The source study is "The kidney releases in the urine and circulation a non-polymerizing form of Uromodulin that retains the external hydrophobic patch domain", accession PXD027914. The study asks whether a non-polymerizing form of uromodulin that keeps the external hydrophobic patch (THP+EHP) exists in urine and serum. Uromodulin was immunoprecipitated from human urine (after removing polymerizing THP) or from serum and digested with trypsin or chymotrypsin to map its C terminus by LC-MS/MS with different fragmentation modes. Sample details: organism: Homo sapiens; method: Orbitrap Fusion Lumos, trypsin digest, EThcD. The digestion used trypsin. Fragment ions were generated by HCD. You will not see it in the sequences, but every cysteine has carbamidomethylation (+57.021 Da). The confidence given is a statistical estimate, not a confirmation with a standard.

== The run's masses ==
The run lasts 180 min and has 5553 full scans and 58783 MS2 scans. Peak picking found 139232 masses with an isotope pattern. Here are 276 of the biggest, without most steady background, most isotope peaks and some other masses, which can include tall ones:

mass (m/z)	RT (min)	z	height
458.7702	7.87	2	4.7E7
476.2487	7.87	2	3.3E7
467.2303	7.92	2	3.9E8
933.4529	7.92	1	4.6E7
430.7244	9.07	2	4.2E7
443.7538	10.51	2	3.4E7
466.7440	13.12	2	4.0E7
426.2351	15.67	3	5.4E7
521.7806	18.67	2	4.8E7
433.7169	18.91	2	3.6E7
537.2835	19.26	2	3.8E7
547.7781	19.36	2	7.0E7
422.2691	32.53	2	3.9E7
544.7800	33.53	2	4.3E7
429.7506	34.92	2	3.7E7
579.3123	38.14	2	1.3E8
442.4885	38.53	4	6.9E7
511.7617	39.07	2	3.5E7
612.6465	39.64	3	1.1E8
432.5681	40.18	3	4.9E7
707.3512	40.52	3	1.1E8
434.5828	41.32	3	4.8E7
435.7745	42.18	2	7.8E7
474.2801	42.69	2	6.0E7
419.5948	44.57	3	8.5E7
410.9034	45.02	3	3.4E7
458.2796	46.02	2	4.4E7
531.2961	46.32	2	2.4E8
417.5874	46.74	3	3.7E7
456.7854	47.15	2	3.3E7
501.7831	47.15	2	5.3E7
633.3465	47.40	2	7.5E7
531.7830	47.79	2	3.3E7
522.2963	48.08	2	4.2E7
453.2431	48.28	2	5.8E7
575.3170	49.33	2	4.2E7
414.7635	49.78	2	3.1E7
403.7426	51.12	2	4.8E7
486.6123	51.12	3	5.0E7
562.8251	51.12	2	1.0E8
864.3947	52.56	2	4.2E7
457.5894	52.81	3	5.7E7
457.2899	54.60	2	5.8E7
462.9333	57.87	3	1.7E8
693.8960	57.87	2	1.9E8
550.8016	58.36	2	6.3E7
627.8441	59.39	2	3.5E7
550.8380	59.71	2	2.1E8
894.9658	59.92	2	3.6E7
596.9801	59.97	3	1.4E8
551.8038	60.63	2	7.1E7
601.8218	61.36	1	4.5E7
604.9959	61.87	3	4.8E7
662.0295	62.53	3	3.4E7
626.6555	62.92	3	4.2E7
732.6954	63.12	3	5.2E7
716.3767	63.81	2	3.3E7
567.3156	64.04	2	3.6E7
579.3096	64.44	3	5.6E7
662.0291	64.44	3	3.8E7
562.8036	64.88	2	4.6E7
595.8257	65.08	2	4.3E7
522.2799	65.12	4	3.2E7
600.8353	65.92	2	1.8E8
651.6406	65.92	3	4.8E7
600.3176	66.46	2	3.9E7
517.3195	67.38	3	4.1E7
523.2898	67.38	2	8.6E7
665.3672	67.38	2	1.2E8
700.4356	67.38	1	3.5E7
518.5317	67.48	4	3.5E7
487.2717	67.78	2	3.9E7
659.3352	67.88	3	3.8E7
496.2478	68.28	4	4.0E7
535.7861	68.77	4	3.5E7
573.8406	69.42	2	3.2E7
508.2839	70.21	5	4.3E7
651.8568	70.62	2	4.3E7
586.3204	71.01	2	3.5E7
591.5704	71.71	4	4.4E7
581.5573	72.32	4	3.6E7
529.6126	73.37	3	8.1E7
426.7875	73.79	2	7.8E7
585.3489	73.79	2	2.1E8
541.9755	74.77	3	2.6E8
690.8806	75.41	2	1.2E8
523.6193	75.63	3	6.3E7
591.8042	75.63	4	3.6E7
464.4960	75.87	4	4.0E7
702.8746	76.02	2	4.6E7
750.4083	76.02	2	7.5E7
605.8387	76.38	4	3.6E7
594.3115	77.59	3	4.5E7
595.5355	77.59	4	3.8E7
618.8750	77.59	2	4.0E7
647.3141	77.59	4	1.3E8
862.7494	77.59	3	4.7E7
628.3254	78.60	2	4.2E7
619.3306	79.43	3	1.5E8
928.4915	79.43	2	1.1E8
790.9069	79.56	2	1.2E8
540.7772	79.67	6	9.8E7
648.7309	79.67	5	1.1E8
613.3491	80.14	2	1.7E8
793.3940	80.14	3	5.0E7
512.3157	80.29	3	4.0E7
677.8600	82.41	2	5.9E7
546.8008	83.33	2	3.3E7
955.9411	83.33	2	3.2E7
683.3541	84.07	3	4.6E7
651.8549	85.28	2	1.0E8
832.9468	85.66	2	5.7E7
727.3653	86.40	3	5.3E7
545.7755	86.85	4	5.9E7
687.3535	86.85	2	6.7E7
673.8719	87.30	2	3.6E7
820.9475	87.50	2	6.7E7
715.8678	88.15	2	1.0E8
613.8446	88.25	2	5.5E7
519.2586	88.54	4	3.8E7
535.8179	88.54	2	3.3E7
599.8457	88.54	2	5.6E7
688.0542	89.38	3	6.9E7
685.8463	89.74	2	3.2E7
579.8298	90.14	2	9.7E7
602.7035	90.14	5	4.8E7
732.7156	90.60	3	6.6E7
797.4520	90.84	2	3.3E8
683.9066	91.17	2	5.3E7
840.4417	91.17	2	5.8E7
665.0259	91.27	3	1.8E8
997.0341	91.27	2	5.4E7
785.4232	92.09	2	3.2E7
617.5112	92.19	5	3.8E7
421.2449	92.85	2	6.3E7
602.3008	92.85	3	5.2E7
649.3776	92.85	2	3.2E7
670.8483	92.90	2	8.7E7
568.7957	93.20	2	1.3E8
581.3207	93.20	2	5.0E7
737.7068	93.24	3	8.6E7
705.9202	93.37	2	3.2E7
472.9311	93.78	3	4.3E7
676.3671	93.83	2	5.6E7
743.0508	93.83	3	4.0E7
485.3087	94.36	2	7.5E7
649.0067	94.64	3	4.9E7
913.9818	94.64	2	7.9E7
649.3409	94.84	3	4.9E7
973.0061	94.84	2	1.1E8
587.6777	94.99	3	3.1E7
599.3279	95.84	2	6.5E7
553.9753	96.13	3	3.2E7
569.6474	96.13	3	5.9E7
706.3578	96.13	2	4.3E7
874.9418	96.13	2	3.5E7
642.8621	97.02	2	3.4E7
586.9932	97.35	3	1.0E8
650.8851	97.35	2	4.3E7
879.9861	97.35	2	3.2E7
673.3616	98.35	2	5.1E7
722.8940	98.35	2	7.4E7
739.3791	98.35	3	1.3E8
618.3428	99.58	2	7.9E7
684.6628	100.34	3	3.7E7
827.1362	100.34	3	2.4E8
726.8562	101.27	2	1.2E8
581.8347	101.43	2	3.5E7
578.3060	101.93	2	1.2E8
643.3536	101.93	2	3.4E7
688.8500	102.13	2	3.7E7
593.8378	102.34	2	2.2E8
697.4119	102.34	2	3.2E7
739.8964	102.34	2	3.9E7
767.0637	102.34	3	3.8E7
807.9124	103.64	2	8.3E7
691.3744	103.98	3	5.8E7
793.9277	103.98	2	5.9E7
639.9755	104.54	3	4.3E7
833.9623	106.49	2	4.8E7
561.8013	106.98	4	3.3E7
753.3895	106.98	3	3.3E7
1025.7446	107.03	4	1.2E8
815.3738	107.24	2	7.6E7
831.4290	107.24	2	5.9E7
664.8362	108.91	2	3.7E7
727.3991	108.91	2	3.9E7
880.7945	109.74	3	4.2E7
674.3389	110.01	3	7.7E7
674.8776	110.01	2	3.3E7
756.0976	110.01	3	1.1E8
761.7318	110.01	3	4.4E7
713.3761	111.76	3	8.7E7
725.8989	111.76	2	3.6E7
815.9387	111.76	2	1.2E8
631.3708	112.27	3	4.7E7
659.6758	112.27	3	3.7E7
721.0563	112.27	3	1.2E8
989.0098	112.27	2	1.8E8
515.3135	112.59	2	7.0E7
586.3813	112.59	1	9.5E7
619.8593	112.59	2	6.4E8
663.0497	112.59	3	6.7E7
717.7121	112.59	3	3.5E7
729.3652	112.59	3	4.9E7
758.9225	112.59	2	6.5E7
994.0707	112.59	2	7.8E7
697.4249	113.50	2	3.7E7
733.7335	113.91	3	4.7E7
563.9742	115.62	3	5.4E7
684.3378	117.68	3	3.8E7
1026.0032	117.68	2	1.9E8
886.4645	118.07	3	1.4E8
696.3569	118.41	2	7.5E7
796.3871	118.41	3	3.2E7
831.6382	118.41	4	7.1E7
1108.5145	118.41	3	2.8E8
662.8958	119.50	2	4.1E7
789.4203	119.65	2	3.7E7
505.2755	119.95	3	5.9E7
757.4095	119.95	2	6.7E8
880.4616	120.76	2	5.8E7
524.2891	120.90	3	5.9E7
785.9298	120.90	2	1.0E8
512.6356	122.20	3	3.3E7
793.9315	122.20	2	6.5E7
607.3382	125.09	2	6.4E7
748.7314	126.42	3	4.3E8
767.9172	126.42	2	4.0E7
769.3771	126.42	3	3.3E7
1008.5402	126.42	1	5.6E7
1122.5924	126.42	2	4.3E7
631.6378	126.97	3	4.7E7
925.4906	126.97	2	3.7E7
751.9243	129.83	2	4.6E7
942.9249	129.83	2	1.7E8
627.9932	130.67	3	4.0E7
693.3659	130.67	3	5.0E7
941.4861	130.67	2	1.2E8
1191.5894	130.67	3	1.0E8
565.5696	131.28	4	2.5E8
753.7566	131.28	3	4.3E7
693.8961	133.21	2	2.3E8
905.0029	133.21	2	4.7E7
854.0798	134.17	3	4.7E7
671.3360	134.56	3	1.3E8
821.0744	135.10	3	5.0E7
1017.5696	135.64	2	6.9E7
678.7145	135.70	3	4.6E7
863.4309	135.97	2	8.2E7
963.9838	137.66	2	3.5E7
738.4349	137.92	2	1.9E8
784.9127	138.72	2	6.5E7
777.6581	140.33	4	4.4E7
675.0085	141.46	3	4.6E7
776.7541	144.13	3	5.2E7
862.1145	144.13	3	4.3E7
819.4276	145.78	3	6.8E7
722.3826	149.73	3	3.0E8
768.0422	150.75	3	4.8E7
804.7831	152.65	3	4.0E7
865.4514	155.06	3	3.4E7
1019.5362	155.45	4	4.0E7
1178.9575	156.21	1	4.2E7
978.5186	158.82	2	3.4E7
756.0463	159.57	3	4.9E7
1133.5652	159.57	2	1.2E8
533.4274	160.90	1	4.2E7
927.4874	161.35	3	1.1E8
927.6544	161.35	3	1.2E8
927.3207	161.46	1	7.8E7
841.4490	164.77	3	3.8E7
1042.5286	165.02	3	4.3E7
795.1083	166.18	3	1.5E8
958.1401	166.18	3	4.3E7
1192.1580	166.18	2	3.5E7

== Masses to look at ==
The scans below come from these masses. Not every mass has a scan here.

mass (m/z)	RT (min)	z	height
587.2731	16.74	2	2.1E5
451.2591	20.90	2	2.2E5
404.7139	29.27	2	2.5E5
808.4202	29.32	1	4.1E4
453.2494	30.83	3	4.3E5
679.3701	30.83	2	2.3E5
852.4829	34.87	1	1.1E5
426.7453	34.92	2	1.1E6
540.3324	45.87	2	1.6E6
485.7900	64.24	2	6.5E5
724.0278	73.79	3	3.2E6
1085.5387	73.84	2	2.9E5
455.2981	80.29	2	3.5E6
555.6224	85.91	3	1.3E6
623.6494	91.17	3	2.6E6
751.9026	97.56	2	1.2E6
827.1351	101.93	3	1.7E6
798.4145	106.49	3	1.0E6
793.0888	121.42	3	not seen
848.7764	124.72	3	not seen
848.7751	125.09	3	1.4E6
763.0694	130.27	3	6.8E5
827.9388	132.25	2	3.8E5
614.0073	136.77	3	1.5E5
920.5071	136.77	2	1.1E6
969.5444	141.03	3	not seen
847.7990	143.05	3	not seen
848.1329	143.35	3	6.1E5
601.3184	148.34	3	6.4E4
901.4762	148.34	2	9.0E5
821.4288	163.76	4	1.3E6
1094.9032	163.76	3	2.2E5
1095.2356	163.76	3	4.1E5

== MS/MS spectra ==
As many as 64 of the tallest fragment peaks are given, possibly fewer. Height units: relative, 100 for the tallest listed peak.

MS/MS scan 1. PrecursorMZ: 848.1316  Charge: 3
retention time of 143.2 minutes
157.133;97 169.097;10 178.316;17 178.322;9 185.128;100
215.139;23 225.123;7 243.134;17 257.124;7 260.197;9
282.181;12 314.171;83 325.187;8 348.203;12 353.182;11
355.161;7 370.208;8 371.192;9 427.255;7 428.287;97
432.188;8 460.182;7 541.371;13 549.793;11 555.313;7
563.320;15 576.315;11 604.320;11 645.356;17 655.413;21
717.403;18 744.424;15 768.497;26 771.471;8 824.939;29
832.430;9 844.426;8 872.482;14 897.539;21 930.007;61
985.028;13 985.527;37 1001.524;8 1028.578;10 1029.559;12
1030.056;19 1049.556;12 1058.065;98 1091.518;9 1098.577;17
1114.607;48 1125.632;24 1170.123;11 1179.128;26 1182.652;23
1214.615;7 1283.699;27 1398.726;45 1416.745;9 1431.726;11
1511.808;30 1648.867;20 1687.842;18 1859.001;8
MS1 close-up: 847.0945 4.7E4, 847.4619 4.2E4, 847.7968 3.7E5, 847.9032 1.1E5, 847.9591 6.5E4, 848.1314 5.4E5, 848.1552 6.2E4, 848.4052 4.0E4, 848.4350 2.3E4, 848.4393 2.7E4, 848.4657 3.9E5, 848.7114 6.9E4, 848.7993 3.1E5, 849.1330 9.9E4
Annotation:
260.197 → y2 +IK
428.287 → y4 +PA
541.371 → y5 +L
655.413 → y6 +N
768.497 → y7 +L
897.539 → y8 +E
1028.578 → y9 +M
1125.632 → y10 +P
563.320 → y10 2+
1182.652 → y11 +G
1283.699 → y12 +T
1398.726 → y13 +D
1511.808 → y14 +I
1648.867 → y15 +H
824.939 → y15 2+
1859.001 → y17 +PI
930.007 → y17 2+
1029.559 → y19 2+ +AQ
1058.065 → y20 2+ +G
1114.607 → y21 2+ +L
1179.128 → y22 2+ +E
185.128 → b2 +AL
314.171 → b3 +E
427.255 → b4 +L
555.313 → b6 +GA
1416.745 → b14
872.482 → y16-H2O 2+
985.028 → y18-H2O 2+
985.527 → y18-NH3 2+
1049.556 → y20-NH3 2+
1170.123 → y22-H2O 2+
157.133 → a2
169.097 → internal PA
215.139 → internal LE-CO
225.123 → internal LE-H2O
243.134 → internal LE
257.124 → internal GAQ
282.181 → internal LPA
325.187 → internal NLP
348.203 → internal PIH
370.208 → internal LGAQ
371.192 → internal ELGA
576.315 → internal PIHID
1030.056 → y19 2+ isotope
Likeliest peptide: ALELGAQPIHIDTGPMELNLPAIK via the M+1 peak (99%)

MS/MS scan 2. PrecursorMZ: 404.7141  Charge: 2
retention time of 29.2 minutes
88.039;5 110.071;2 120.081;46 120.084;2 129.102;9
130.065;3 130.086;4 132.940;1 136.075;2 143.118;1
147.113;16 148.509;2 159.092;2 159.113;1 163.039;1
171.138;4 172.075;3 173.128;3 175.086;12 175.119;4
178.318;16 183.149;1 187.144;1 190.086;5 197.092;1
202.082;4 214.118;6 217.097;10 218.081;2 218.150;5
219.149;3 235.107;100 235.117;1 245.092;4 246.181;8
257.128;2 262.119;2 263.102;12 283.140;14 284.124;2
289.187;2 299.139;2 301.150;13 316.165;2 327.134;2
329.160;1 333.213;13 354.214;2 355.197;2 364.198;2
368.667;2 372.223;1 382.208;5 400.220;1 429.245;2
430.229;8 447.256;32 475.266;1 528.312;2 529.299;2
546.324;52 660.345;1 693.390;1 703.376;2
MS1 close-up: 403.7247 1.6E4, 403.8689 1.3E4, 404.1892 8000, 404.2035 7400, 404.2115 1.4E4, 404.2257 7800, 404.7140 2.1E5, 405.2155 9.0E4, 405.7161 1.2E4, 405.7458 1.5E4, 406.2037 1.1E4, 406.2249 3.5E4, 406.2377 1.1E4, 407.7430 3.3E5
Annotation:
147.113 → y1 +K
246.181 → y2 +V
333.213 → y3 +S
447.256 → y4 +N
546.324 → y5 +V
693.390 → y6 +F
263.102 → b2 +DF
129.102 → y1-H2O
130.086 → y1-NH3
429.245 → y4-H2O
430.229 → y4-NH3
528.312 → y5-H2O
529.299 → y5-NH3
245.092 → b2-H2O
88.039 → a1
235.107 → a2
202.082 → internal NS
214.118 → internal VN
283.140 → internal VNS-H2O
301.150 → internal VNS
400.220 → internal VNSV
120.081 → immonium F
Likeliest peptide: DFVNSVK (99%)

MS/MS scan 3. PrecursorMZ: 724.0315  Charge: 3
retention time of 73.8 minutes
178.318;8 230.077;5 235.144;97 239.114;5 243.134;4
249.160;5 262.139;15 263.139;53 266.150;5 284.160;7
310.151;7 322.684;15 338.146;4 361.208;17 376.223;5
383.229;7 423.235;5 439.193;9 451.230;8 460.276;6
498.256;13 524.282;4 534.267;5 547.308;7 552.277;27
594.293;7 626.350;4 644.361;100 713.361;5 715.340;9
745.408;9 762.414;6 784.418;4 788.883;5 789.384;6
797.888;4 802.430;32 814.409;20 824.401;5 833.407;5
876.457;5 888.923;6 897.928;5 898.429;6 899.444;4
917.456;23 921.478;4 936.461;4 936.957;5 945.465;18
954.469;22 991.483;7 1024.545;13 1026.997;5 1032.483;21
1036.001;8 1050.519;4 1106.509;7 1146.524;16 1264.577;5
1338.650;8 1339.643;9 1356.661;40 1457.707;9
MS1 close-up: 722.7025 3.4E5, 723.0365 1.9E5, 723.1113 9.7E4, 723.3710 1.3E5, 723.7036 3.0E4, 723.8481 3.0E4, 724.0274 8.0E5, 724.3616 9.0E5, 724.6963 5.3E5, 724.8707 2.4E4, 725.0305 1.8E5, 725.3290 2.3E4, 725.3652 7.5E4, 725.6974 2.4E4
Annotation:
262.139 → y2 +DK
361.208 → y3 +V
460.276 → y4 +V
547.308 → y5 +S
644.361 → y6 +P
322.684 → y6 2+
745.408 → y7 +T
802.430 → y8 +G
917.456 → y9 +D
1032.483 → y10 +D
1146.524 → y11 +N
1356.661 → y13 +PL
1457.707 → y14 +T
797.888 → y15 2+ +H
833.407 → y16 2+ +A
897.928 → y17 2+ +E
954.469 → y18 2+ +L
1036.001 → y19 2+ +Y
263.139 → b2 +VY
376.223 → b3 +L
713.361 → b6 +EAH
814.409 → b7 +T
1024.545 → b9 +PL
626.350 → y6-H2O
784.418 → y8-H2O
899.444 → y9-H2O
1338.650 → y13-H2O
1339.643 → y13-NH3
788.883 → y15-H2O 2+
824.401 → y16-H2O 2+
888.923 → y17-H2O 2+
945.465 → y18-H2O 2+
1026.997 → y19-H2O 2+
235.144 → a2
230.077 → internal ND
239.114 → internal HT
243.134 → internal LE
266.150 → internal PSV-H2O
284.160 → internal PSV
310.151 → internal AHT
338.146 → internal EAH
383.229 → internal PSVV
439.193 → internal EAHT
451.230 → internal LEAH
498.256 → internal PSVVD
789.384 → y15-H2O 2+ isotope
898.429 → y17 2+ isotope
Likeliest peptide: VYLEAHTPLNDDGTPSVVDK (90%)

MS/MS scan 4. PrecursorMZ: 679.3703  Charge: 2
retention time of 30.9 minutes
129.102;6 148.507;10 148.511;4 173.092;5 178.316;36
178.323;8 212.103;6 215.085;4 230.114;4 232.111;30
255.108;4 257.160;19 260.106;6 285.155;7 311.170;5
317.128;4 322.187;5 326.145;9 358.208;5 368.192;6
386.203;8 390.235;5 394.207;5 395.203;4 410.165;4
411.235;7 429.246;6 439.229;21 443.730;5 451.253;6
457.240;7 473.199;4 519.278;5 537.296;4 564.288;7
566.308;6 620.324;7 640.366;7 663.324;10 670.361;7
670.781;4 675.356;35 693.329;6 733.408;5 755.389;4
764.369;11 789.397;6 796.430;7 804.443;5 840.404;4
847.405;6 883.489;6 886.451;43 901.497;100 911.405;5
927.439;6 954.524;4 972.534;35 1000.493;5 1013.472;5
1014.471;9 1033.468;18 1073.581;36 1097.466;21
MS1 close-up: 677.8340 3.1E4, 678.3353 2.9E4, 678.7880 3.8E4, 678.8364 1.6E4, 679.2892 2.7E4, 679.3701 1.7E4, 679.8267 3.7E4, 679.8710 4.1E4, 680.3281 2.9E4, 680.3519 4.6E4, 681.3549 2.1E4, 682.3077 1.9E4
Annotation:
390.235 → y3 +KDK
519.278 → y4 +E
620.324 → y5 +T
733.408 → y6 +L
804.443 → y7 +A
901.497 → y8 +P
451.253 → y8 2+
972.534 → y9 +A
1073.581 → y10 +T
537.296 → y10 2+
285.155 → b4
386.203 → b5 +T
457.240 → b6 +A
129.102 → y1-H2O
883.489 → y8-H2O
954.524 → y9-H2O
368.192 → b5-H2O
439.229 → b6-H2O
257.160 → a4
358.208 → a5
429.246 → a6
670.361 → precursor-H2O 2+
640.366 → internal PALTEK
Likeliest peptide: GGGLTAPALTEKDK (99%)

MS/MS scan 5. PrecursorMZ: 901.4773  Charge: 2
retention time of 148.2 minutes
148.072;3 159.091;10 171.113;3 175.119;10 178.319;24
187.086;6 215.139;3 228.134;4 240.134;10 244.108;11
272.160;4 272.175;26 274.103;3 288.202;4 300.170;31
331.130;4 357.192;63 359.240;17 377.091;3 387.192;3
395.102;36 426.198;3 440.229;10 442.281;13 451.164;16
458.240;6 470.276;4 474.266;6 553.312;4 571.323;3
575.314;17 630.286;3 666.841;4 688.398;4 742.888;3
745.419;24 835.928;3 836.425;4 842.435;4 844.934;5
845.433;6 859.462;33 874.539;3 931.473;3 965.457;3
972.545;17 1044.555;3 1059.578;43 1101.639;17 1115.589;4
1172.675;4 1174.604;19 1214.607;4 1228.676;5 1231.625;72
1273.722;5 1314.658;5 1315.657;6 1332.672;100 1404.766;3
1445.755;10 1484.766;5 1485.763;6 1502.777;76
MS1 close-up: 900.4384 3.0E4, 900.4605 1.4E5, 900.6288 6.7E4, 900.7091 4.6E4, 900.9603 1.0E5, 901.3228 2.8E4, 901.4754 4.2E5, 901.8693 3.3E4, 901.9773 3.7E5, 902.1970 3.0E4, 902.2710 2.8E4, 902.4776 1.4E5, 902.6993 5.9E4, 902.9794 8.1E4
Annotation:
175.119 → y1 +R
288.202 → y2 +L
359.240 → y3 +A
474.266 → y4 +D
575.314 → y5 +T
688.398 → y6 +L
745.419 → y7 +G
859.462 → y8 +N
972.545 → y9 +L
1059.578 → y10 +S
1174.604 → y11 +D
1231.625 → y12 +G
1332.672 → y13 +T
666.841 → y13 2+
1445.755 → y14 +L
1502.777 → y15 +G
844.934 → y16 2+ +W
300.170 → b2 +IW
357.192 → b3 +G
470.276 → b4 +L
571.323 → b5 +T
842.435 → y8-NH3
1214.607 → y12-NH3
1314.658 → y13-H2O
1315.657 → y13-NH3
1484.766 → y15-H2O
1485.763 → y15-NH3
742.888 → y15-H2O 2+
835.928 → y16-H2O 2+
836.425 → y16-NH3 2+
553.312 → b5-H2O
272.175 → a2
442.281 → a4
171.113 → internal GL
215.139 → internal LT
228.134 → internal LN
244.108 → internal WG
272.160 → internal GLT
274.103 → internal TGD
458.240 → internal WGLT
159.091 → immonium W
845.433 → y16 2+ isotope
Likeliest peptide: IWGLTGDSLNGLTDALR (99%)
Probable second peptide in the scan: DQAM[Oxidation]ILALLEENDLAK, charge 2, m/z 901.97; its peaks: y8 931.473, y9 1044.555, y10 1115.589, y11 1228.676

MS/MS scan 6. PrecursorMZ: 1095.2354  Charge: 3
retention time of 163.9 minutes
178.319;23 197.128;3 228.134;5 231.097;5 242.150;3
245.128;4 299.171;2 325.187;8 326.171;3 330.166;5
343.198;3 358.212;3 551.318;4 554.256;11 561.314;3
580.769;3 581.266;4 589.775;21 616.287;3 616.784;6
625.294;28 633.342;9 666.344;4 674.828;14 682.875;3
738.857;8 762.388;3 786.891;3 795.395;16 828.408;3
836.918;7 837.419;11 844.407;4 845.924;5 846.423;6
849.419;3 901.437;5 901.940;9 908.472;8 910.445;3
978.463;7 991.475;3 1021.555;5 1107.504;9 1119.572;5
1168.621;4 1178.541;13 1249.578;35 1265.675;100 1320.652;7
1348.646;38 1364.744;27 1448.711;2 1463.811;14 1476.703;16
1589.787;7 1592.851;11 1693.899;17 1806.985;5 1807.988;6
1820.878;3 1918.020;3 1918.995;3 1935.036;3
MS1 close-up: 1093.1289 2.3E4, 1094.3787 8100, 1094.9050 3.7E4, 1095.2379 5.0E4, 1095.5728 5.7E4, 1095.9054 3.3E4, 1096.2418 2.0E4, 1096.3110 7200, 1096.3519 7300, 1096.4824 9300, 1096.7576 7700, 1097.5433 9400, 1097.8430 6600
Annotation:
551.318 → y4
666.344 → y5 +D
795.395 → y6 +E
908.472 → y7 +I
1021.555 → y8 +L
1168.621 → y9 +F
1265.675 → y10 +P
633.342 → y10 2+
1364.744 → y11 +V
682.875 → y11 2+
1463.811 → y12 +V
1592.851 → y13 +E
1693.899 → y14 +T
1806.985 → y15 +L
1935.036 → y16 +Q
561.314 → b5
762.388 → b7 +SN
849.419 → b8 +S
978.463 → b9 +E
1107.504 → b10 +E
554.256 → b10 2+
1178.541 → b11 +A
589.775 → b11 2+
1249.578 → b12 +A
625.294 → b12 2+
1348.646 → b13 +V
674.828 → b13 2+
1476.703 → b14 +Q
738.857 → b14 2+
1589.787 → b15 +L
845.924 → b16 2+ +T
910.445 → b17 2+ +E
1918.020 → y16-NH3
580.769 → b11-H2O 2+
581.266 → b11-NH3 2+
616.287 → b12-H2O 2+
616.784 → b12-NH3 2+
786.891 → b15-NH3 2+
836.918 → b16-H2O 2+
901.437 → b17-H2O 2+
1320.652 → a13
1448.711 → a14
197.128 → internal VP
228.134 → internal VQ
231.097 → internal TE
242.150 → internal QL
245.128 → internal PF
299.171 → internal AVQ
325.187 → internal QLT-H2O
330.166 → internal TEV
343.198 → internal QLT
358.212 → internal PFL
837.419 → b16-H2O 2+ isotope
846.423 → b16 2+ isotope
901.940 → b17-H2O 2+ isotope
1807.988 → y15 isotope
Likeliest peptide: RVTGFSNSEEAAVQLTEVVPFLIEDEFKK via the M+1 peak (99%)

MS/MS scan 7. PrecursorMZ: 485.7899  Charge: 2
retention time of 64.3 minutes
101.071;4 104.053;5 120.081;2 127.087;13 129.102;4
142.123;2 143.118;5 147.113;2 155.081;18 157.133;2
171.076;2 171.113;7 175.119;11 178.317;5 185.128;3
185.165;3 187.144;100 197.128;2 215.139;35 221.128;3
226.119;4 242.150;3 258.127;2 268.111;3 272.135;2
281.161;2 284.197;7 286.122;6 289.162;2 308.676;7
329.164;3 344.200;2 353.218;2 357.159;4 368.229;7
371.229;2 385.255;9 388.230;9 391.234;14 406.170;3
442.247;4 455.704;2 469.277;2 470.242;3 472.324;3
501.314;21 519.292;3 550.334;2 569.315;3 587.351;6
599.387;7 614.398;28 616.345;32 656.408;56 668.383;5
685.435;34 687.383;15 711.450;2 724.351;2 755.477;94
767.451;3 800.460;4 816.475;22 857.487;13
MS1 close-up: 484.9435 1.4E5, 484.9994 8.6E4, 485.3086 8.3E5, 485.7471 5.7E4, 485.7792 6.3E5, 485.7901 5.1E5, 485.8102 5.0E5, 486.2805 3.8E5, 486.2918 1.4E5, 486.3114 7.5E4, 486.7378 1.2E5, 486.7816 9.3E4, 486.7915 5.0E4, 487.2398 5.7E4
Annotation:
147.113 → y1 +K
391.234 → y3 +PF
519.292 → y5 +GA
616.345 → y6 +P
308.676 → y6 2+
687.383 → y7 +A
800.460 → y8 +I
857.487 → y9 +G
171.113 → b2 +IG
284.197 → b3 +I
129.102 → y1-H2O
143.118 → a2
120.081 → immonium F
Likeliest peptide: IGIAPGAPFK (99%)
Probable second peptide in the scan: GPMALLVNR, charge 2, m/z 485.78; its peaks: b2 155.081, y1 175.119, b3 286.122, y2 289.162, b4 357.159, y3 388.230, b5 470.242, y4 501.314, y5 614.398, y6 685.435, y7 816.475

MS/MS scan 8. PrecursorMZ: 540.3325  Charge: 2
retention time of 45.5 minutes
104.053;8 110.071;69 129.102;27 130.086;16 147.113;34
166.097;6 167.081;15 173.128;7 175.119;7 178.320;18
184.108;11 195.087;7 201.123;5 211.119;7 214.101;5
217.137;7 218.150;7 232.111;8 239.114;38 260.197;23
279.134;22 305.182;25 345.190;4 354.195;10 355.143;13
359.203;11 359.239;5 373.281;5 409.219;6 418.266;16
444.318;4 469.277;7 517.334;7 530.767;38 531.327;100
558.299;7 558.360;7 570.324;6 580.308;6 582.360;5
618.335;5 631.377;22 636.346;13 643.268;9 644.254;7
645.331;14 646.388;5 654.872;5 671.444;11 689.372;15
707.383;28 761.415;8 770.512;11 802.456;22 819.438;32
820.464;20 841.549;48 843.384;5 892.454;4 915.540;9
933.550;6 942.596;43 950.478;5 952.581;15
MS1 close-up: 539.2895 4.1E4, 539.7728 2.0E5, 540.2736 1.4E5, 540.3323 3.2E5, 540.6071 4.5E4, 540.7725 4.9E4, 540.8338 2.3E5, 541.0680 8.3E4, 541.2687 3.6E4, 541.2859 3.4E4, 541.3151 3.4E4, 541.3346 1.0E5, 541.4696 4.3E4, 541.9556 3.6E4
Annotation:
147.113 → y1 +K
260.197 → y2 +L
373.281 → y3 +L
444.318 → y4 +A
558.360 → y5 +N
671.444 → y6 +I
770.512 → y7 +V
841.549 → y8 +A
942.596 → y9 +T
239.114 → b2 +HT
409.219 → b4 +AV
636.346 → b6 +IN
707.383 → b7 +A
354.195 → b7 2+
820.464 → b8 +L
933.550 → b9 +L
129.102 → y1-H2O
130.086 → y1-NH3
618.335 → b6-H2O
689.372 → b7-H2O
345.190 → b7-H2O 2+
802.456 → b8-H2O
915.540 → b9-H2O
211.119 → a2
531.327 → precursor-H2O 2+
110.071 → immonium H
Likeliest peptide: HTAVINALLK (99%)
Probable second peptide in the scan: QMGMNVISAK, charge 2, m/z 539.77; its peaks: y2 218.150, y3 305.182, y4 418.266, y5 517.334, y6 631.377, y8 819.438, y9 950.478

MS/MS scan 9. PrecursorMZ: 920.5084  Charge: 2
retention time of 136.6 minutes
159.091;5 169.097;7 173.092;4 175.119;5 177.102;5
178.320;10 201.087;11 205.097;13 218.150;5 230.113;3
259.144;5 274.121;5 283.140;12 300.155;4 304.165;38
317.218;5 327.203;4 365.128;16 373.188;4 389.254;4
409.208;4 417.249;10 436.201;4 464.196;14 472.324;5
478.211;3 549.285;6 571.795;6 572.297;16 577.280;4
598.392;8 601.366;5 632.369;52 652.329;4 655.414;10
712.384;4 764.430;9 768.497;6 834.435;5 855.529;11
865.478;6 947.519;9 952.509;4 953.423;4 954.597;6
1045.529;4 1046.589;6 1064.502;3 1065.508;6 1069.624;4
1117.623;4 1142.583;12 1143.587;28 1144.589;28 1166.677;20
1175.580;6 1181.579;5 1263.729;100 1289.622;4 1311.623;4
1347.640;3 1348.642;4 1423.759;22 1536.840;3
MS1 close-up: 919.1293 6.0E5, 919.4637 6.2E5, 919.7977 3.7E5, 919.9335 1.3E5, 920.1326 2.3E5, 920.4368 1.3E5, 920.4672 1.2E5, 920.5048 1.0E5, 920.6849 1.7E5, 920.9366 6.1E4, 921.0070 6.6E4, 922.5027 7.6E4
Annotation:
218.150 → y2 +AK
317.218 → y3 +V
598.392 → y6 +PAI
655.414 → y7 +G
768.497 → y8 +L
855.529 → y9 +S
954.597 → y10 +V
1069.624 → y11 +D
1166.677 → y12 +P
1263.729 → y13 +P
632.369 → y13 2+
1423.759 → y14 +C
712.384 → y14 2+
1536.840 → y15 +I
205.097 → b2 +GF
304.165 → b3 +V
417.249 → b4 +I
577.280 → b5 +C
177.102 → a2
389.254 → a4
549.285 → a5
169.097 → internal PA
274.121 → internal IC
373.188 → internal VIC
409.208 → internal PPDV
Likeliest peptide: GFVICPPDVSLGPAIVAK (99%)

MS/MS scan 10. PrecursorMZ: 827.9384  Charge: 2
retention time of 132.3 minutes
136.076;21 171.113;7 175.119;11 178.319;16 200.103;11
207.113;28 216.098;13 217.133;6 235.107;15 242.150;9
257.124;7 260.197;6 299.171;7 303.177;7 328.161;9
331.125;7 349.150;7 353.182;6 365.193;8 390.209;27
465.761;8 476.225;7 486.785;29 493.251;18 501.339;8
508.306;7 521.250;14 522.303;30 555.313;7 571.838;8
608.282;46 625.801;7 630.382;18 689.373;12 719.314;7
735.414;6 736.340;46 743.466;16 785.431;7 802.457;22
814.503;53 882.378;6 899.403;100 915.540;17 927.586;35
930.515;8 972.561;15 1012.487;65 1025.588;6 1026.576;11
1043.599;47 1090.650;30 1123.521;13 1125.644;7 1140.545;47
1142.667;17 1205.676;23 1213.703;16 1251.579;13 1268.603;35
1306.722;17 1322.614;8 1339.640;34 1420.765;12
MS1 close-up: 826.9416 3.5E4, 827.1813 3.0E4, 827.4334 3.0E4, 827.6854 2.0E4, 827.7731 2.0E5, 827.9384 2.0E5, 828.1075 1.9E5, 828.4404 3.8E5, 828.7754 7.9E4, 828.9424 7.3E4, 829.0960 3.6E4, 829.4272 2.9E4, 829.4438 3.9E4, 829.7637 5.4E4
Annotation:
260.197 → y2 +LK
501.339 → y4 +QL
630.382 → y5 +E
743.466 → y6 +I
814.503 → y7 +A
927.586 → y8 +I
1090.650 → y9 +Y
1205.676 → y10 +D
1306.722 → y11 +T
1420.765 → y12 +N
235.107 → b2 +AY
349.150 → b3 +N
207.113 → a2
331.125 → internal NTD
136.076 → immonium Y
Likeliest peptide: AYNTDYIAIEQLLK (99%)
Probable second peptide in the scan: QVHQPVILGAVAQQLYQAM[Oxidation]SQR, charge 3, m/z 827.77; its peaks: y1 175.119, y2 303.177, b3 365.193, y3 390.209, b4 493.251, y5 608.282, b6 689.373, y6 736.340, b7 802.457, y7 899.403, b8 915.540, b9 972.561, y8 1012.487, b10 1043.599, y9 1140.545, b11 1142.667, b12 1213.703, y10 1268.603, y11 1339.640

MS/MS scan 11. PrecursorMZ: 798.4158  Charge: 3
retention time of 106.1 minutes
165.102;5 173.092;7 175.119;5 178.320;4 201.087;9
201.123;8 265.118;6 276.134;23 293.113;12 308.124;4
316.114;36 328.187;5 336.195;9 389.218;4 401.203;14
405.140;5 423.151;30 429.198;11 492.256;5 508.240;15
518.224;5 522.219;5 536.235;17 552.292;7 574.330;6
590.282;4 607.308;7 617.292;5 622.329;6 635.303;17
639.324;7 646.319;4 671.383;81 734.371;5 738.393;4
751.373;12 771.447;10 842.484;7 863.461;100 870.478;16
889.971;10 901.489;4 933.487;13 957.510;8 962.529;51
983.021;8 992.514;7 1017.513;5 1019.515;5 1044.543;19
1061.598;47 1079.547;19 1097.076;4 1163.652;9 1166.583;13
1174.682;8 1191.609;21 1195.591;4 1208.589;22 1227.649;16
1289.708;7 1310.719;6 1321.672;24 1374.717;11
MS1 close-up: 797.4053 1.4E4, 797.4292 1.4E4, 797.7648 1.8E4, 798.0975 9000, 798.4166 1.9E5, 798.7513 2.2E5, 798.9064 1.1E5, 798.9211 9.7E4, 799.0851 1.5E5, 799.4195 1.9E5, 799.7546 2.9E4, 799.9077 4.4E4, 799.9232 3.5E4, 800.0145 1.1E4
Annotation:
175.119 → y1 +R
574.330 → y6
671.383 → y7 +P
336.195 → y7 2+
870.478 → y9 +AQ
1017.513 → y10 +M[Oxidation]
1227.649 → y12 +PL
1374.717 → y13 +F
889.971 → y17 2+
933.487 → y18 2+ +S
983.021 → y19 2+ +V
1097.076 → y21 2+ +DI
201.087 → b2 +AE
316.114 → b3 +D
429.198 → b4 +I
1019.515 → b10
1166.583 → b11 +F
1163.652 → y12-CH4SO
1310.719 → y13-CH4SO
901.489 → y18-CH4SO 2+
173.092 → a2
401.203 → a4
328.187 → internal DIV
552.292 → internal PGHIF
Likeliest peptide: AEDIVSPGHIFPLM[Oxidation]AQPGGTLAR (99%)
Probable second peptide in the scan: SGYDIVVPSNSFLAK, charge 2, m/z 798.92; its peaks: b3 308.124, b4 423.151, b5 536.235, b6 635.303, b7 734.371, y8 863.461, y9 962.529, y10 1061.598, y11 1174.682, y12 1289.708

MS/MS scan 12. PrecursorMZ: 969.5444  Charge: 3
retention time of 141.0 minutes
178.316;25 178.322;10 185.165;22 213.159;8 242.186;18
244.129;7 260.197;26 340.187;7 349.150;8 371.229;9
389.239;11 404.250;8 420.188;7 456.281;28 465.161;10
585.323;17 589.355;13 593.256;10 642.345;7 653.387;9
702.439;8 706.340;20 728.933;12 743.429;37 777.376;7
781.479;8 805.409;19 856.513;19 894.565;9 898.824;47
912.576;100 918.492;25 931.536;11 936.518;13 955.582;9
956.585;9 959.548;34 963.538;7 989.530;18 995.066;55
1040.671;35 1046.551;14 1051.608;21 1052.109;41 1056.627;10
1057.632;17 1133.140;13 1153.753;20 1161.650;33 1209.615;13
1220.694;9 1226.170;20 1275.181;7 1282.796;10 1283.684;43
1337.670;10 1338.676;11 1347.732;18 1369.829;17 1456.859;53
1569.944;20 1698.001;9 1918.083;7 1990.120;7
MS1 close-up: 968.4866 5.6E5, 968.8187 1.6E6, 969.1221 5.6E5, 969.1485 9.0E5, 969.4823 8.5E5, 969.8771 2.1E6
Annotation:
260.197 → y2 +LK
389.239 → y3 +E
589.355 → y5 +SI
702.439 → y6 +L
912.576 → y8 +PL
1040.671 → y9 +K
1153.753 → y10 +I
1282.796 → y11 +E
1369.829 → y12 +S
1456.859 → y13 +S
728.933 → y13 2+
1569.944 → y14 +I
1698.001 → y15 +Q
1918.083 → y17 +GY
959.548 → y17 2+
995.066 → y18 2+ +A
1051.608 → y19 2+ +I
1133.140 → y20 2+ +Y
1161.650 → y21 2+ +G
1226.170 → y22 2+ +E
1283.684 → y23 2+ +D
1347.732 → y24 2+ +K
898.824 → y24 3+
936.518 → y25 3+ +L
213.159 → b2 +VL
456.281 → b4 +KD
585.323 → b5 +E
642.345 → b6 +G
805.409 → b7 +Y
918.492 → b8 +I
989.530 → b9 +A
1046.551 → b10 +G
1209.615 → b11 +Y
1337.670 → b12 +Q
242.186 → y2-H2O
371.229 → y3-H2O
894.565 → y8-H2O
1275.181 → y23-NH3 2+
185.165 → a2
963.538 → precursor-H2O 3+
244.129 → internal KD
349.150 → internal GYQ
420.188 → internal AGYQ
465.161 → internal DEGY
653.387 → internal PLLSIE
1052.109 → y19 2+ isotope
1338.676 → b12 isotope
Likeliest peptide: VLKDEGYIAGYQISSEIKPLLSIELK (99%)

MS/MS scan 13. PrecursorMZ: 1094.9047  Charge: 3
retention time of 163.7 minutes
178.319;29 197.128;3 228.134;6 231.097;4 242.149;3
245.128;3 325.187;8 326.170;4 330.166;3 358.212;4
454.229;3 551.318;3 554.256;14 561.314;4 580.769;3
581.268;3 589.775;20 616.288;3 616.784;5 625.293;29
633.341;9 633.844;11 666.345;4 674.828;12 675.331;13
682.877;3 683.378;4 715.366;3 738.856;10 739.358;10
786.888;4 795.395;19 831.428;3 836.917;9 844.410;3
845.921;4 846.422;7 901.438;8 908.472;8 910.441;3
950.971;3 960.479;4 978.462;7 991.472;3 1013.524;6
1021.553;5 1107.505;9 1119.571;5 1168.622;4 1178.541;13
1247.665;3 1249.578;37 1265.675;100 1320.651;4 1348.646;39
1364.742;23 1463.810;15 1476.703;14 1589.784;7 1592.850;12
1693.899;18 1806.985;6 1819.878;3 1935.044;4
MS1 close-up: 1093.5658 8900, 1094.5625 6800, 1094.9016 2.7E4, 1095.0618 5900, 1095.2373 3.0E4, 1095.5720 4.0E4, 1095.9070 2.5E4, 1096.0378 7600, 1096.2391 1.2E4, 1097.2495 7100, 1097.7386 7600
Annotation:
551.318 → y4
666.345 → y5 +D
908.472 → y7 +IE
1021.553 → y8 +L
1168.622 → y9 +F
1265.675 → y10 +P
633.341 → y10 2+
1364.742 → y11 +V
682.877 → y11 2+
1463.810 → y12 +V
1592.850 → y13 +E
1693.899 → y14 +T
1806.985 → y15 +L
1935.044 → y16 +Q
561.314 → b5
978.462 → b9
1107.505 → b10 +E
554.256 → b10 2+
1178.541 → b11 +A
589.775 → b11 2+
1249.578 → b12 +A
625.293 → b12 2+
1348.646 → b13 +V
674.828 → b13 2+
1476.703 → b14 +Q
738.856 → b14 2+
1589.784 → b15 +L
845.921 → b16 2+ +T
1819.878 → b17 +E
910.441 → b17 2+
1247.665 → y10-H2O
580.769 → b11-H2O 2+
616.288 → b12-H2O 2+
616.784 → b12-NH3 2+
786.888 → b15-NH3 2+
836.917 → b16-H2O 2+
901.438 → b17-H2O 2+
950.971 → b18-H2O 2+
1320.651 → a13
197.128 → internal VP
228.134 → internal VQ
231.097 → internal TE
242.149 → internal QL
245.128 → internal PF
330.166 → internal TEV
358.212 → internal PFL
715.366 → internal PFLIED
581.268 → b11-H2O 2+ isotope
633.844 → y10 2+ isotope
675.331 → b13 2+ isotope
683.378 → y11 2+ isotope
739.358 → b14 2+ isotope
846.422 → b16 2+ isotope
Likeliest peptide: RVTGFSNSEEAAVQLTEVVPFLIEDEFKK (99%)

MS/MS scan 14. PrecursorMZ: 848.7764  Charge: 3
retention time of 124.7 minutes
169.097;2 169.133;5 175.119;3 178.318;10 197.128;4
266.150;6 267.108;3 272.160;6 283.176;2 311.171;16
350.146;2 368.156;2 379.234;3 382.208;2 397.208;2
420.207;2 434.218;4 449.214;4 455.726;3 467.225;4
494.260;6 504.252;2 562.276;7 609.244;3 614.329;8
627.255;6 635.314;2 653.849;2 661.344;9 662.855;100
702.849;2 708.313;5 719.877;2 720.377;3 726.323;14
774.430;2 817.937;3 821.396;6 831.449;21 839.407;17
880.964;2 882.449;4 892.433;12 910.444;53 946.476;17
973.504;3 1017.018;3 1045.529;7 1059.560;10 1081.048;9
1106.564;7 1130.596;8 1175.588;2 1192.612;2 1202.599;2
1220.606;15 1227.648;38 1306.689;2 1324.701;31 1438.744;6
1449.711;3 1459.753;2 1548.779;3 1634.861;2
Annotation:
175.119 → y1 +R
434.218 → y3 +CV
562.276 → y4 +Q
661.344 → y5 +V
774.430 → y6 +L
831.449 → y7 +G
946.476 → y8 +D
1059.560 → y9 +L
1130.596 → y10 +A
1227.648 → y11 +P
614.329 → y11 2+
1324.701 → y12 +P
662.855 → y12 2+
1438.744 → y13 +N
719.877 → y13 2+
1634.861 → y15 +PV
817.937 → y15 2+
267.108 → b2 +EH
368.156 → b3 +T
467.225 → b4 +V
627.255 → b5 +C
726.323 → b6 +V
839.407 → b7 +L
420.207 → b7 2+
910.444 → b8 +A
455.726 → b8 2+
504.252 → b9 2+ +P
1106.564 → b10 +V
1220.606 → b11 +N
1306.689 → y12-H2O
653.849 → y12-H2O 2+
350.146 → b3-H2O
449.214 → b4-H2O
609.244 → b5-H2O
708.313 → b6-H2O
821.396 → b7-H2O
892.433 → b8-H2O
1202.599 → b11-H2O
882.449 → a8
1192.612 → a11
169.097 → internal AP
169.133 → internal PV-CO
197.128 → internal PV
266.150 → internal PPA
311.171 → internal PVN
379.234 → internal PPAL
382.208 → internal APVN
397.208 → internal PALD
494.260 → internal PPALD
720.377 → y13 2+ isotope
Likeliest peptide: EHTVCVLAPVNPPALDGLVQCVR (99%)

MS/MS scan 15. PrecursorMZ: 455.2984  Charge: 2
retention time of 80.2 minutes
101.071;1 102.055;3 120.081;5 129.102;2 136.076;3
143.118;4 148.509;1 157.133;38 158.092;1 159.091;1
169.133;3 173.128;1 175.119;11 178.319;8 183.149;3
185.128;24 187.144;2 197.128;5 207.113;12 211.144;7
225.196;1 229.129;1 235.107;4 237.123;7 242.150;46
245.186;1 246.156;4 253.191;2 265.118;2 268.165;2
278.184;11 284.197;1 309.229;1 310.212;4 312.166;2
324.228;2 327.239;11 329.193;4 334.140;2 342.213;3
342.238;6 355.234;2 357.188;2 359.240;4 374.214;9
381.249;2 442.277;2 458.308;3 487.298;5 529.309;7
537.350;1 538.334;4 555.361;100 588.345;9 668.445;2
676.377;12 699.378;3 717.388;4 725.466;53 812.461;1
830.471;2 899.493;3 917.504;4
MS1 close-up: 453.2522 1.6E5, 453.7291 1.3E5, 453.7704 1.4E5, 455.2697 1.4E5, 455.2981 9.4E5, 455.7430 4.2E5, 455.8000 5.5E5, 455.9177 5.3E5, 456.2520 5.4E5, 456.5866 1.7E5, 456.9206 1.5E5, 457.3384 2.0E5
Annotation:
175.119 → y1 +R
246.156 → y2 +A
359.240 → y3 +L
458.308 → y4 +V
555.361 → y5 +P
278.184 → y5 2+
668.445 → y6 +L
725.466 → y7 +G
185.128 → b2 +AL
242.150 → b3 +G
355.234 → b4 +L
158.092 → y1-NH3
229.129 → y2-NH3
342.213 → y3-NH3
538.334 → y5-NH3
157.133 → a2
327.239 → a4
169.133 → internal PV-CO
183.149 → internal LP-CO
197.128 → internal PV
211.144 → internal LP
268.165 → internal GLP
284.197 → internal LGL
310.212 → internal LPV
381.249 → internal LGLP
Likeliest peptide: ALGLPVLAR (99%)
Probable second peptide in the scan: SFFSLPGR, charge 2, m/z 455.74; its peaks: b2 235.107, y3 329.193, y4 442.277, y5 529.309, y6 676.377

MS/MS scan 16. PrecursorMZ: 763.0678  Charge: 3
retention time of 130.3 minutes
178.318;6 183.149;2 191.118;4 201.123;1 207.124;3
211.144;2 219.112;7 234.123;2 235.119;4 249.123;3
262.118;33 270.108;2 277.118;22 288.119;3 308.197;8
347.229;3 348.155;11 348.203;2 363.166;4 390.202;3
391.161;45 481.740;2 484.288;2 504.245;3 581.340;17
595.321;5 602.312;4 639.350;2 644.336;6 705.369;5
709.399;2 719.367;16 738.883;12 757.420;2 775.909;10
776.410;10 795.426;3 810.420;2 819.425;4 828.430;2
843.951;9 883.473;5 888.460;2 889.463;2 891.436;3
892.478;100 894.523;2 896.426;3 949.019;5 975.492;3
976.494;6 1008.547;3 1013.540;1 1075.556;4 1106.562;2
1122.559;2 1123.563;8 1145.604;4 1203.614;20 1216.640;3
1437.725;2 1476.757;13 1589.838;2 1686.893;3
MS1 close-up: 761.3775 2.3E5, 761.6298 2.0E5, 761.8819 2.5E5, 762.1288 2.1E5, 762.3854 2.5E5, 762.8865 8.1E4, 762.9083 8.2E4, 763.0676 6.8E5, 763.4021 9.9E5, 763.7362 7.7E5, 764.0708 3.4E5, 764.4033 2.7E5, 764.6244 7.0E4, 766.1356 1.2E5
Annotation: none
Likeliest peptide: unassigned

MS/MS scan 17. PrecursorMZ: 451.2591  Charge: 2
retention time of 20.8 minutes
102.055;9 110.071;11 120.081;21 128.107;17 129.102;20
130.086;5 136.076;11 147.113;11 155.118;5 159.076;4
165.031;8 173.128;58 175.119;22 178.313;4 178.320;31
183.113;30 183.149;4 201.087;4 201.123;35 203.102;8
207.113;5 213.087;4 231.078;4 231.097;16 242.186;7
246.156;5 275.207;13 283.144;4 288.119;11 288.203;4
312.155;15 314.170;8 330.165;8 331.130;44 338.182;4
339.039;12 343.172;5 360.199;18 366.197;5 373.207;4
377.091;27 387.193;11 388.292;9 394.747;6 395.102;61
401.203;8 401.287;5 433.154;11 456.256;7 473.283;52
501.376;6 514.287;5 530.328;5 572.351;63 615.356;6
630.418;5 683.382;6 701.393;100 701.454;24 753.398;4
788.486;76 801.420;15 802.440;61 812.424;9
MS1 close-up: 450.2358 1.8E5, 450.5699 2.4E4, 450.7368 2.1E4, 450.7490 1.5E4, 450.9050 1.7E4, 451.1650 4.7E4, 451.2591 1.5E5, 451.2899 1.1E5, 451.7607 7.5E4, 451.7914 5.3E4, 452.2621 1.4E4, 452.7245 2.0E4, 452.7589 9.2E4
Annotation:
175.119 → y1 +R
246.156 → y2 +A
360.199 → y3 +N
473.283 → y4 +L
572.351 → y5 +V
701.393 → y6 +E
802.440 → y7 +T
201.123 → b2 +VT
330.165 → b3 +E
343.172 → y3-NH3
456.256 → y4-NH3
683.382 → y6-H2O
183.113 → b2-H2O
312.155 → b3-H2O
173.128 → a2
203.102 → internal TE-CO
213.087 → internal TE-H2O
231.097 → internal TE
102.055 → immonium E
Likeliest peptide: VTEVLNAR (99%)

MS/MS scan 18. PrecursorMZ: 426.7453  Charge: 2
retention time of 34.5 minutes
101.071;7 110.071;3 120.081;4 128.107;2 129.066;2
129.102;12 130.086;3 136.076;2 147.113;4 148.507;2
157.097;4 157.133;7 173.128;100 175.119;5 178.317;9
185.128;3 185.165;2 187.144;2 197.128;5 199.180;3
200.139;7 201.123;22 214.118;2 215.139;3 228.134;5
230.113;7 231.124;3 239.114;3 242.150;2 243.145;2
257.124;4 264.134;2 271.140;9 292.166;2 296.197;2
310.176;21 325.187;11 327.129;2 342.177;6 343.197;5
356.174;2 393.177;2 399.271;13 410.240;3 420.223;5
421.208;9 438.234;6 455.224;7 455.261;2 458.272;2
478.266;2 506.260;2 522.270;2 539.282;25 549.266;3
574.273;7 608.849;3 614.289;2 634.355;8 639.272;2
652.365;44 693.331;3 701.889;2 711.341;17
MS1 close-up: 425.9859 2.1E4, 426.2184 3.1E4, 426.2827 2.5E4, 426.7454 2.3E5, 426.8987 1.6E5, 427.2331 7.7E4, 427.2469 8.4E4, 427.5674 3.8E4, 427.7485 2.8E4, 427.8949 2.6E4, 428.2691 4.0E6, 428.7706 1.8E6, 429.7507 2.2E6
Annotation:
147.113 → y1 +K
310.176 → y2 +Y
438.234 → y3 +Q
539.282 → y4 +T
652.365 → y5 +L
201.123 → b2 +SL
129.102 → y1-H2O
130.086 → y1-NH3
292.166 → y2-H2O
420.223 → y3-H2O
421.208 → y3-NH3
634.355 → y5-H2O
296.197 → b3-H2O
173.128 → a2
187.144 → internal LT-CO
197.128 → internal LT-H2O
215.139 → internal LT
230.113 → internal TQ
325.187 → internal LTQ-H2O
343.197 → internal LTQ
393.177 → internal TQY
506.260 → internal LTQY
101.071 → immonium Q
136.076 → immonium Y
Likeliest peptide: SLLTQYK (95%)

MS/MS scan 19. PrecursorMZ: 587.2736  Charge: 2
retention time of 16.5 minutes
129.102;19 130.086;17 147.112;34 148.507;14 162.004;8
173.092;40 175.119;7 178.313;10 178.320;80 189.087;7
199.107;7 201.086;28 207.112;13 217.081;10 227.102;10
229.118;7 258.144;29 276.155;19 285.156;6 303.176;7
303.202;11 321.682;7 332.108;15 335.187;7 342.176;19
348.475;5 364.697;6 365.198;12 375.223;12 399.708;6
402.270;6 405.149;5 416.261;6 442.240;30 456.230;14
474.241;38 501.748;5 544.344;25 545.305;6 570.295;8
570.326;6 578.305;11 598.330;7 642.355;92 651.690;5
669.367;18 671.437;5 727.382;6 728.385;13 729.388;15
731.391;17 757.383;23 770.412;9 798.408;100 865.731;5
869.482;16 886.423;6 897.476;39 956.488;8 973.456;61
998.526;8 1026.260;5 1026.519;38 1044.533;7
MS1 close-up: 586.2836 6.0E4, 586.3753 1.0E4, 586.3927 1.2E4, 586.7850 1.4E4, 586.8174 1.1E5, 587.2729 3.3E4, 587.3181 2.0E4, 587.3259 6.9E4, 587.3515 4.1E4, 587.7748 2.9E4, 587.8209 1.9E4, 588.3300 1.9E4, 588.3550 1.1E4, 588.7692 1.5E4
Annotation:
175.119 → y1 +R
303.176 → y2 +Q
416.261 → y3 +L
545.305 → y4 +E
642.355 → y5 +P
321.682 → y5 2+
757.383 → y6 +D
886.423 → y7 +E
973.456 → y8 +S
201.086 → b2 +AE
173.092 → a2
332.108 → internal SED
Likeliest peptide: AESEDPELQR (99%)

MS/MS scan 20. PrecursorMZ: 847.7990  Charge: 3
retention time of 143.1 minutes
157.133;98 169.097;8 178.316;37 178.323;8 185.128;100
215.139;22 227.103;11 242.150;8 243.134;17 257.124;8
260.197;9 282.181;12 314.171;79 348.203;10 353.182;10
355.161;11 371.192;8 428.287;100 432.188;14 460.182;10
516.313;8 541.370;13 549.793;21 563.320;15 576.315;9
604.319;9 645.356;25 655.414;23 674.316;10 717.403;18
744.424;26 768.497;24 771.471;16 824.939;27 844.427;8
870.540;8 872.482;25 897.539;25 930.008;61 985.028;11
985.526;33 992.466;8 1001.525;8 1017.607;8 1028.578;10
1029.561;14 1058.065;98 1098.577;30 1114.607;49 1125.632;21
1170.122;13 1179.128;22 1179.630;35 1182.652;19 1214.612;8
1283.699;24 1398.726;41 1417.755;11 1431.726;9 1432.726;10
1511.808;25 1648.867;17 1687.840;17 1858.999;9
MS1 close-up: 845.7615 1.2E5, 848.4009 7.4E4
Annotation:
260.197 → y2 +IK
428.287 → y4 +PA
541.370 → y5 +L
655.414 → y6 +N
768.497 → y7 +L
897.539 → y8 +E
1028.578 → y9 +M
1125.632 → y10 +P
563.320 → y10 2+
1182.652 → y11 +G
1283.699 → y12 +T
1398.726 → y13 +D
1511.808 → y14 +I
1648.867 → y15 +H
824.939 → y15 2+
1858.999 → y17 +PI
930.008 → y17 2+
1029.561 → y19 2+ +AQ
1058.065 → y20 2+ +G
1114.607 → y21 2+ +L
1179.128 → y22 2+ +E
185.128 → b2 +AL
314.171 → b3 +E
872.482 → y16-H2O 2+
985.028 → y18-H2O 2+
985.526 → y18-NH3 2+
1170.122 → y22-H2O 2+
157.133 → a2
169.097 → internal PA
215.139 → internal LE-CO
242.150 → internal LGA
243.134 → internal LE
257.124 → internal GAQ
282.181 → internal LPA
348.203 → internal PIH
371.192 → internal ELGA
576.315 → internal PIHID
1179.630 → y22 2+ isotope
Likeliest peptide: ALELGAQPIHIDTGPMELNLPAIK (99%)

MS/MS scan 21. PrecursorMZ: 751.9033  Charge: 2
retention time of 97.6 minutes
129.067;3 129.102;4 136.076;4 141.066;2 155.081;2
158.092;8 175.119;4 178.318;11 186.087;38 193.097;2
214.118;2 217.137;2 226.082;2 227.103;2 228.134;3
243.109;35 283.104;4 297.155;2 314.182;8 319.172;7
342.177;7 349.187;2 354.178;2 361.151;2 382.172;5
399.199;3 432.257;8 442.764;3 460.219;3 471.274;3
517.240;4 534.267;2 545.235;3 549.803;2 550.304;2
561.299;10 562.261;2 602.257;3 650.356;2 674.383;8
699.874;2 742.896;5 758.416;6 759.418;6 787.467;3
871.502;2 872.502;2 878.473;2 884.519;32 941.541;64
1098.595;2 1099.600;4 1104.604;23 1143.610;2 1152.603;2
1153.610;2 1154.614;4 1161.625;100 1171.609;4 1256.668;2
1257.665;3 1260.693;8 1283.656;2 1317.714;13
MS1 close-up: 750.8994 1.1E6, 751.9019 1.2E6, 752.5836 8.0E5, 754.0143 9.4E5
Annotation:
175.119 → y1 +R
319.172 → y3 +GS
432.257 → y4 +I
561.299 → y5 +E
674.383 → y6 +L
787.467 → y7 +L
884.519 → y8 +P
442.764 → y8 2+
941.541 → y9 +G
471.274 → y9 2+
1104.604 → y10 +Y
1161.625 → y11 +G
1260.693 → y12 +V
1317.714 → y13 +G
186.087 → b2 +NA
243.109 → b3 +G
342.177 → b4 +V
399.199 → b5 +G
562.261 → b6 +Y
1143.610 → y11-H2O
650.356 → y13-H2O 2+
226.082 → b3-NH3
382.172 → b5-NH3
545.235 → b6-NH3
602.257 → b7-NH3
158.092 → a2
314.182 → a4
534.267 → a6
742.896 → precursor-H2O 2+
129.067 → internal AG
155.081 → internal GP
214.118 → internal GVG
228.134 → internal AGV
136.076 → immonium Y
Likeliest peptide: NAGVGYGPLLEIGSR (99%)

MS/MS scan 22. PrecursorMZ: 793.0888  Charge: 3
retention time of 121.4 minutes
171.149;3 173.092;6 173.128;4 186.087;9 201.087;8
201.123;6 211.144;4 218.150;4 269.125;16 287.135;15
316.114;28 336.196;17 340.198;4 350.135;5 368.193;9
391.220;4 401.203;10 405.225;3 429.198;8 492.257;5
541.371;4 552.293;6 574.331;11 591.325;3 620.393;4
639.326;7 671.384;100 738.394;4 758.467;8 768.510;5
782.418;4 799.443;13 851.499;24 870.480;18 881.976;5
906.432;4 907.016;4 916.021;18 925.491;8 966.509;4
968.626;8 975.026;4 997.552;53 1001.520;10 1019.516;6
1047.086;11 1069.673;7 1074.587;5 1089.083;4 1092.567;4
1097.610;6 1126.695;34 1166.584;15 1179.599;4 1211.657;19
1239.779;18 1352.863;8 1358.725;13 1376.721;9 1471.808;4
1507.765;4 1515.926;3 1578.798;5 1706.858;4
Compared with scan 11, this peptide measures about 15.98 Da lighter. Shared peaks include scan 11's b3, b4, b10, b11, y6, y7, y7 2+ and y9. Moved by the same mass, divided by the ion's charge: that scan's y10 to 1001.520, y12 to 1211.657, y13 to 1358.725, y17 2+ to 881.976, y18 2+ to 925.491.
Annotation:
574.331 → y6
671.384 → y7 +P
336.196 → y7 2+
799.443 → y8 +Q
870.480 → y9 +A
1001.520 → y10 +M
1211.657 → y12 +PL
1358.725 → y13 +F
1471.808 → y14 +I
881.976 → y17 2+ +PGH
925.491 → y18 2+ +S
975.026 → y19 2+ +V
1089.083 → y21 2+ +DI
201.087 → b2 +AE
316.114 → b3 +D
429.198 → b4 +I
906.432 → b9
1019.516 → b10 +I
1166.584 → b11 +F
1376.721 → b13 +PL
1507.765 → b14 +M
1578.798 → b15 +A
1706.858 → b16 +Q
782.418 → y8-NH3
391.220 → y8-H2O 2+
492.257 → y10-H2O 2+
966.509 → y19-NH3 2+
173.092 → a2
401.203 → a4
211.144 → internal PL
405.225 → internal PGHI
552.293 → internal PGHIF
Likeliest peptide: AEDIVSPGHIFPLMAQPGGTLAR (90%)

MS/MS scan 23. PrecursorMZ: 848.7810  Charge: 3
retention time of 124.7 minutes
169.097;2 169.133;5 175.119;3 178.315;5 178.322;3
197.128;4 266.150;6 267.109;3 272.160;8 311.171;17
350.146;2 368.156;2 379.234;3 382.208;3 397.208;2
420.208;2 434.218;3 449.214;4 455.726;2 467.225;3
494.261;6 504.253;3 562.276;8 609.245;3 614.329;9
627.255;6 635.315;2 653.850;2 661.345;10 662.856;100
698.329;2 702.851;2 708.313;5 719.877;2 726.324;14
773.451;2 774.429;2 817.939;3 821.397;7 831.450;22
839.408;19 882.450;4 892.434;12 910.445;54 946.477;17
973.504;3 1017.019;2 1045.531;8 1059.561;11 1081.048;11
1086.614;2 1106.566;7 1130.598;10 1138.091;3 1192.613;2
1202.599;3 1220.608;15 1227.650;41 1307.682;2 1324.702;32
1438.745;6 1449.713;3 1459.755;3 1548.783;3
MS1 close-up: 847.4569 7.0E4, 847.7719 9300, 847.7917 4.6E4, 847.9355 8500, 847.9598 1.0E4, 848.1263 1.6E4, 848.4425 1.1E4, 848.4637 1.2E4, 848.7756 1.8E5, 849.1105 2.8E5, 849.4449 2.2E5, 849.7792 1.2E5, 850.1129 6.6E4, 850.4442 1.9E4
Same precursor as scan 14 and at about the same time. Shared peaks include that scan's y10, y11, y11 2+, y12, y12 2+, y13, y13 2+ and y15 2+.
Annotation:
175.119 → y1 +R
434.218 → y3 +CV
562.276 → y4 +Q
661.345 → y5 +V
774.429 → y6 +L
831.450 → y7 +G
946.477 → y8 +D
1059.561 → y9 +L
1130.598 → y10 +A
1227.650 → y11 +P
614.329 → y11 2+
1324.702 → y12 +P
662.856 → y12 2+
1438.745 → y13 +N
719.877 → y13 2+
817.939 → y15 2+ +PV
267.109 → b2 +EH
368.156 → b3 +T
467.225 → b4 +V
627.255 → b5 +C
726.324 → b6 +V
839.408 → b7 +L
420.208 → b7 2+
910.445 → b8 +A
455.726 → b8 2+
504.253 → b9 2+ +P
1106.566 → b10 +V
1220.608 → b11 +N
1307.682 → y12-NH3
653.850 → y12-H2O 2+
350.146 → b3-H2O
449.214 → b4-H2O
609.245 → b5-H2O
708.313 → b6-H2O
821.397 → b7-H2O
892.434 → b8-H2O
1202.599 → b11-H2O
698.329 → a6
882.450 → a8
1192.613 → a11
169.097 → internal AP
169.133 → internal PV-CO
197.128 → internal PV
266.150 → internal PPA
311.171 → internal PVN
379.234 → internal PPAL
382.208 → internal APVN
397.208 → internal PALD
494.261 → internal PPALD
Likeliest peptide: EHTVCVLAPVNPPALDGLVQCVR (90%)

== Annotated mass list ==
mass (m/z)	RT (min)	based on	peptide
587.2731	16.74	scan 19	AESEDPELQR
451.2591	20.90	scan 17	VTEVLNAR
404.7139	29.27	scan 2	DFVNSVK
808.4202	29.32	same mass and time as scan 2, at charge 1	DFVNSVK
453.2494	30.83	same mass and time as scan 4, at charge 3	GGGLTAPALTEKDK
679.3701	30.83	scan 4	GGGLTAPALTEKDK
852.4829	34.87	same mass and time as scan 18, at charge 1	SLLTQYK
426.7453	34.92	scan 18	SLLTQYK
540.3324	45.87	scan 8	HTAVINALLK
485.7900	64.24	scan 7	IGIAPGAPFK
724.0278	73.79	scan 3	VYLEAHTPLNDDGTPSVVDK
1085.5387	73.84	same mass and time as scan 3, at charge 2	VYLEAHTPLNDDGTPSVVDK
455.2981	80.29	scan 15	ALGLPVLAR
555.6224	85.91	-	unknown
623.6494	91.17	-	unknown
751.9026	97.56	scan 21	NAGVGYGPLLEIGSR
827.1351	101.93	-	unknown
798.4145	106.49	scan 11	AEDIVSPGHIFPLM[Oxidation]AQPGGTLAR
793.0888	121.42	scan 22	AEDIVSPGHIFPLMAQPGGTLAR
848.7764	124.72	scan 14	EHTVCVLAPVNPPALDGLVQCVR
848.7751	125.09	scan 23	EHTVCVLAPVNPPALDGLVQCVR
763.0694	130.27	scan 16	unknown
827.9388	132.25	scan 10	AYNTDYIAIEQLLK
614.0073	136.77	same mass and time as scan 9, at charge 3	GFVICPPDVSLGPAIVAK
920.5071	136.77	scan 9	GFVICPPDVSLGPAIVAK
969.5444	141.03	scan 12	VLKDEGYIAGYQISSEIKPLLSIELK
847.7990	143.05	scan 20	ALELGAQPIHIDTGPMELNLPAIK
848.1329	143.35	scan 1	ALELGAQPIHIDTGPMELNLPAIK via the M+1 peak
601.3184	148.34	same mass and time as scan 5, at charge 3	IWGLTGDSLNGLTDALR
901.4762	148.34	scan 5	IWGLTGDSLNGLTDALR
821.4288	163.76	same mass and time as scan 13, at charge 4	RVTGFSNSEEAAVQLTEVVPFLIEDEFKK
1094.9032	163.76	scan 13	RVTGFSNSEEAAVQLTEVVPFLIEDEFKK
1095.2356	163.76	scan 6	RVTGFSNSEEAAVQLTEVVPFLIEDEFKK via the M+1 peak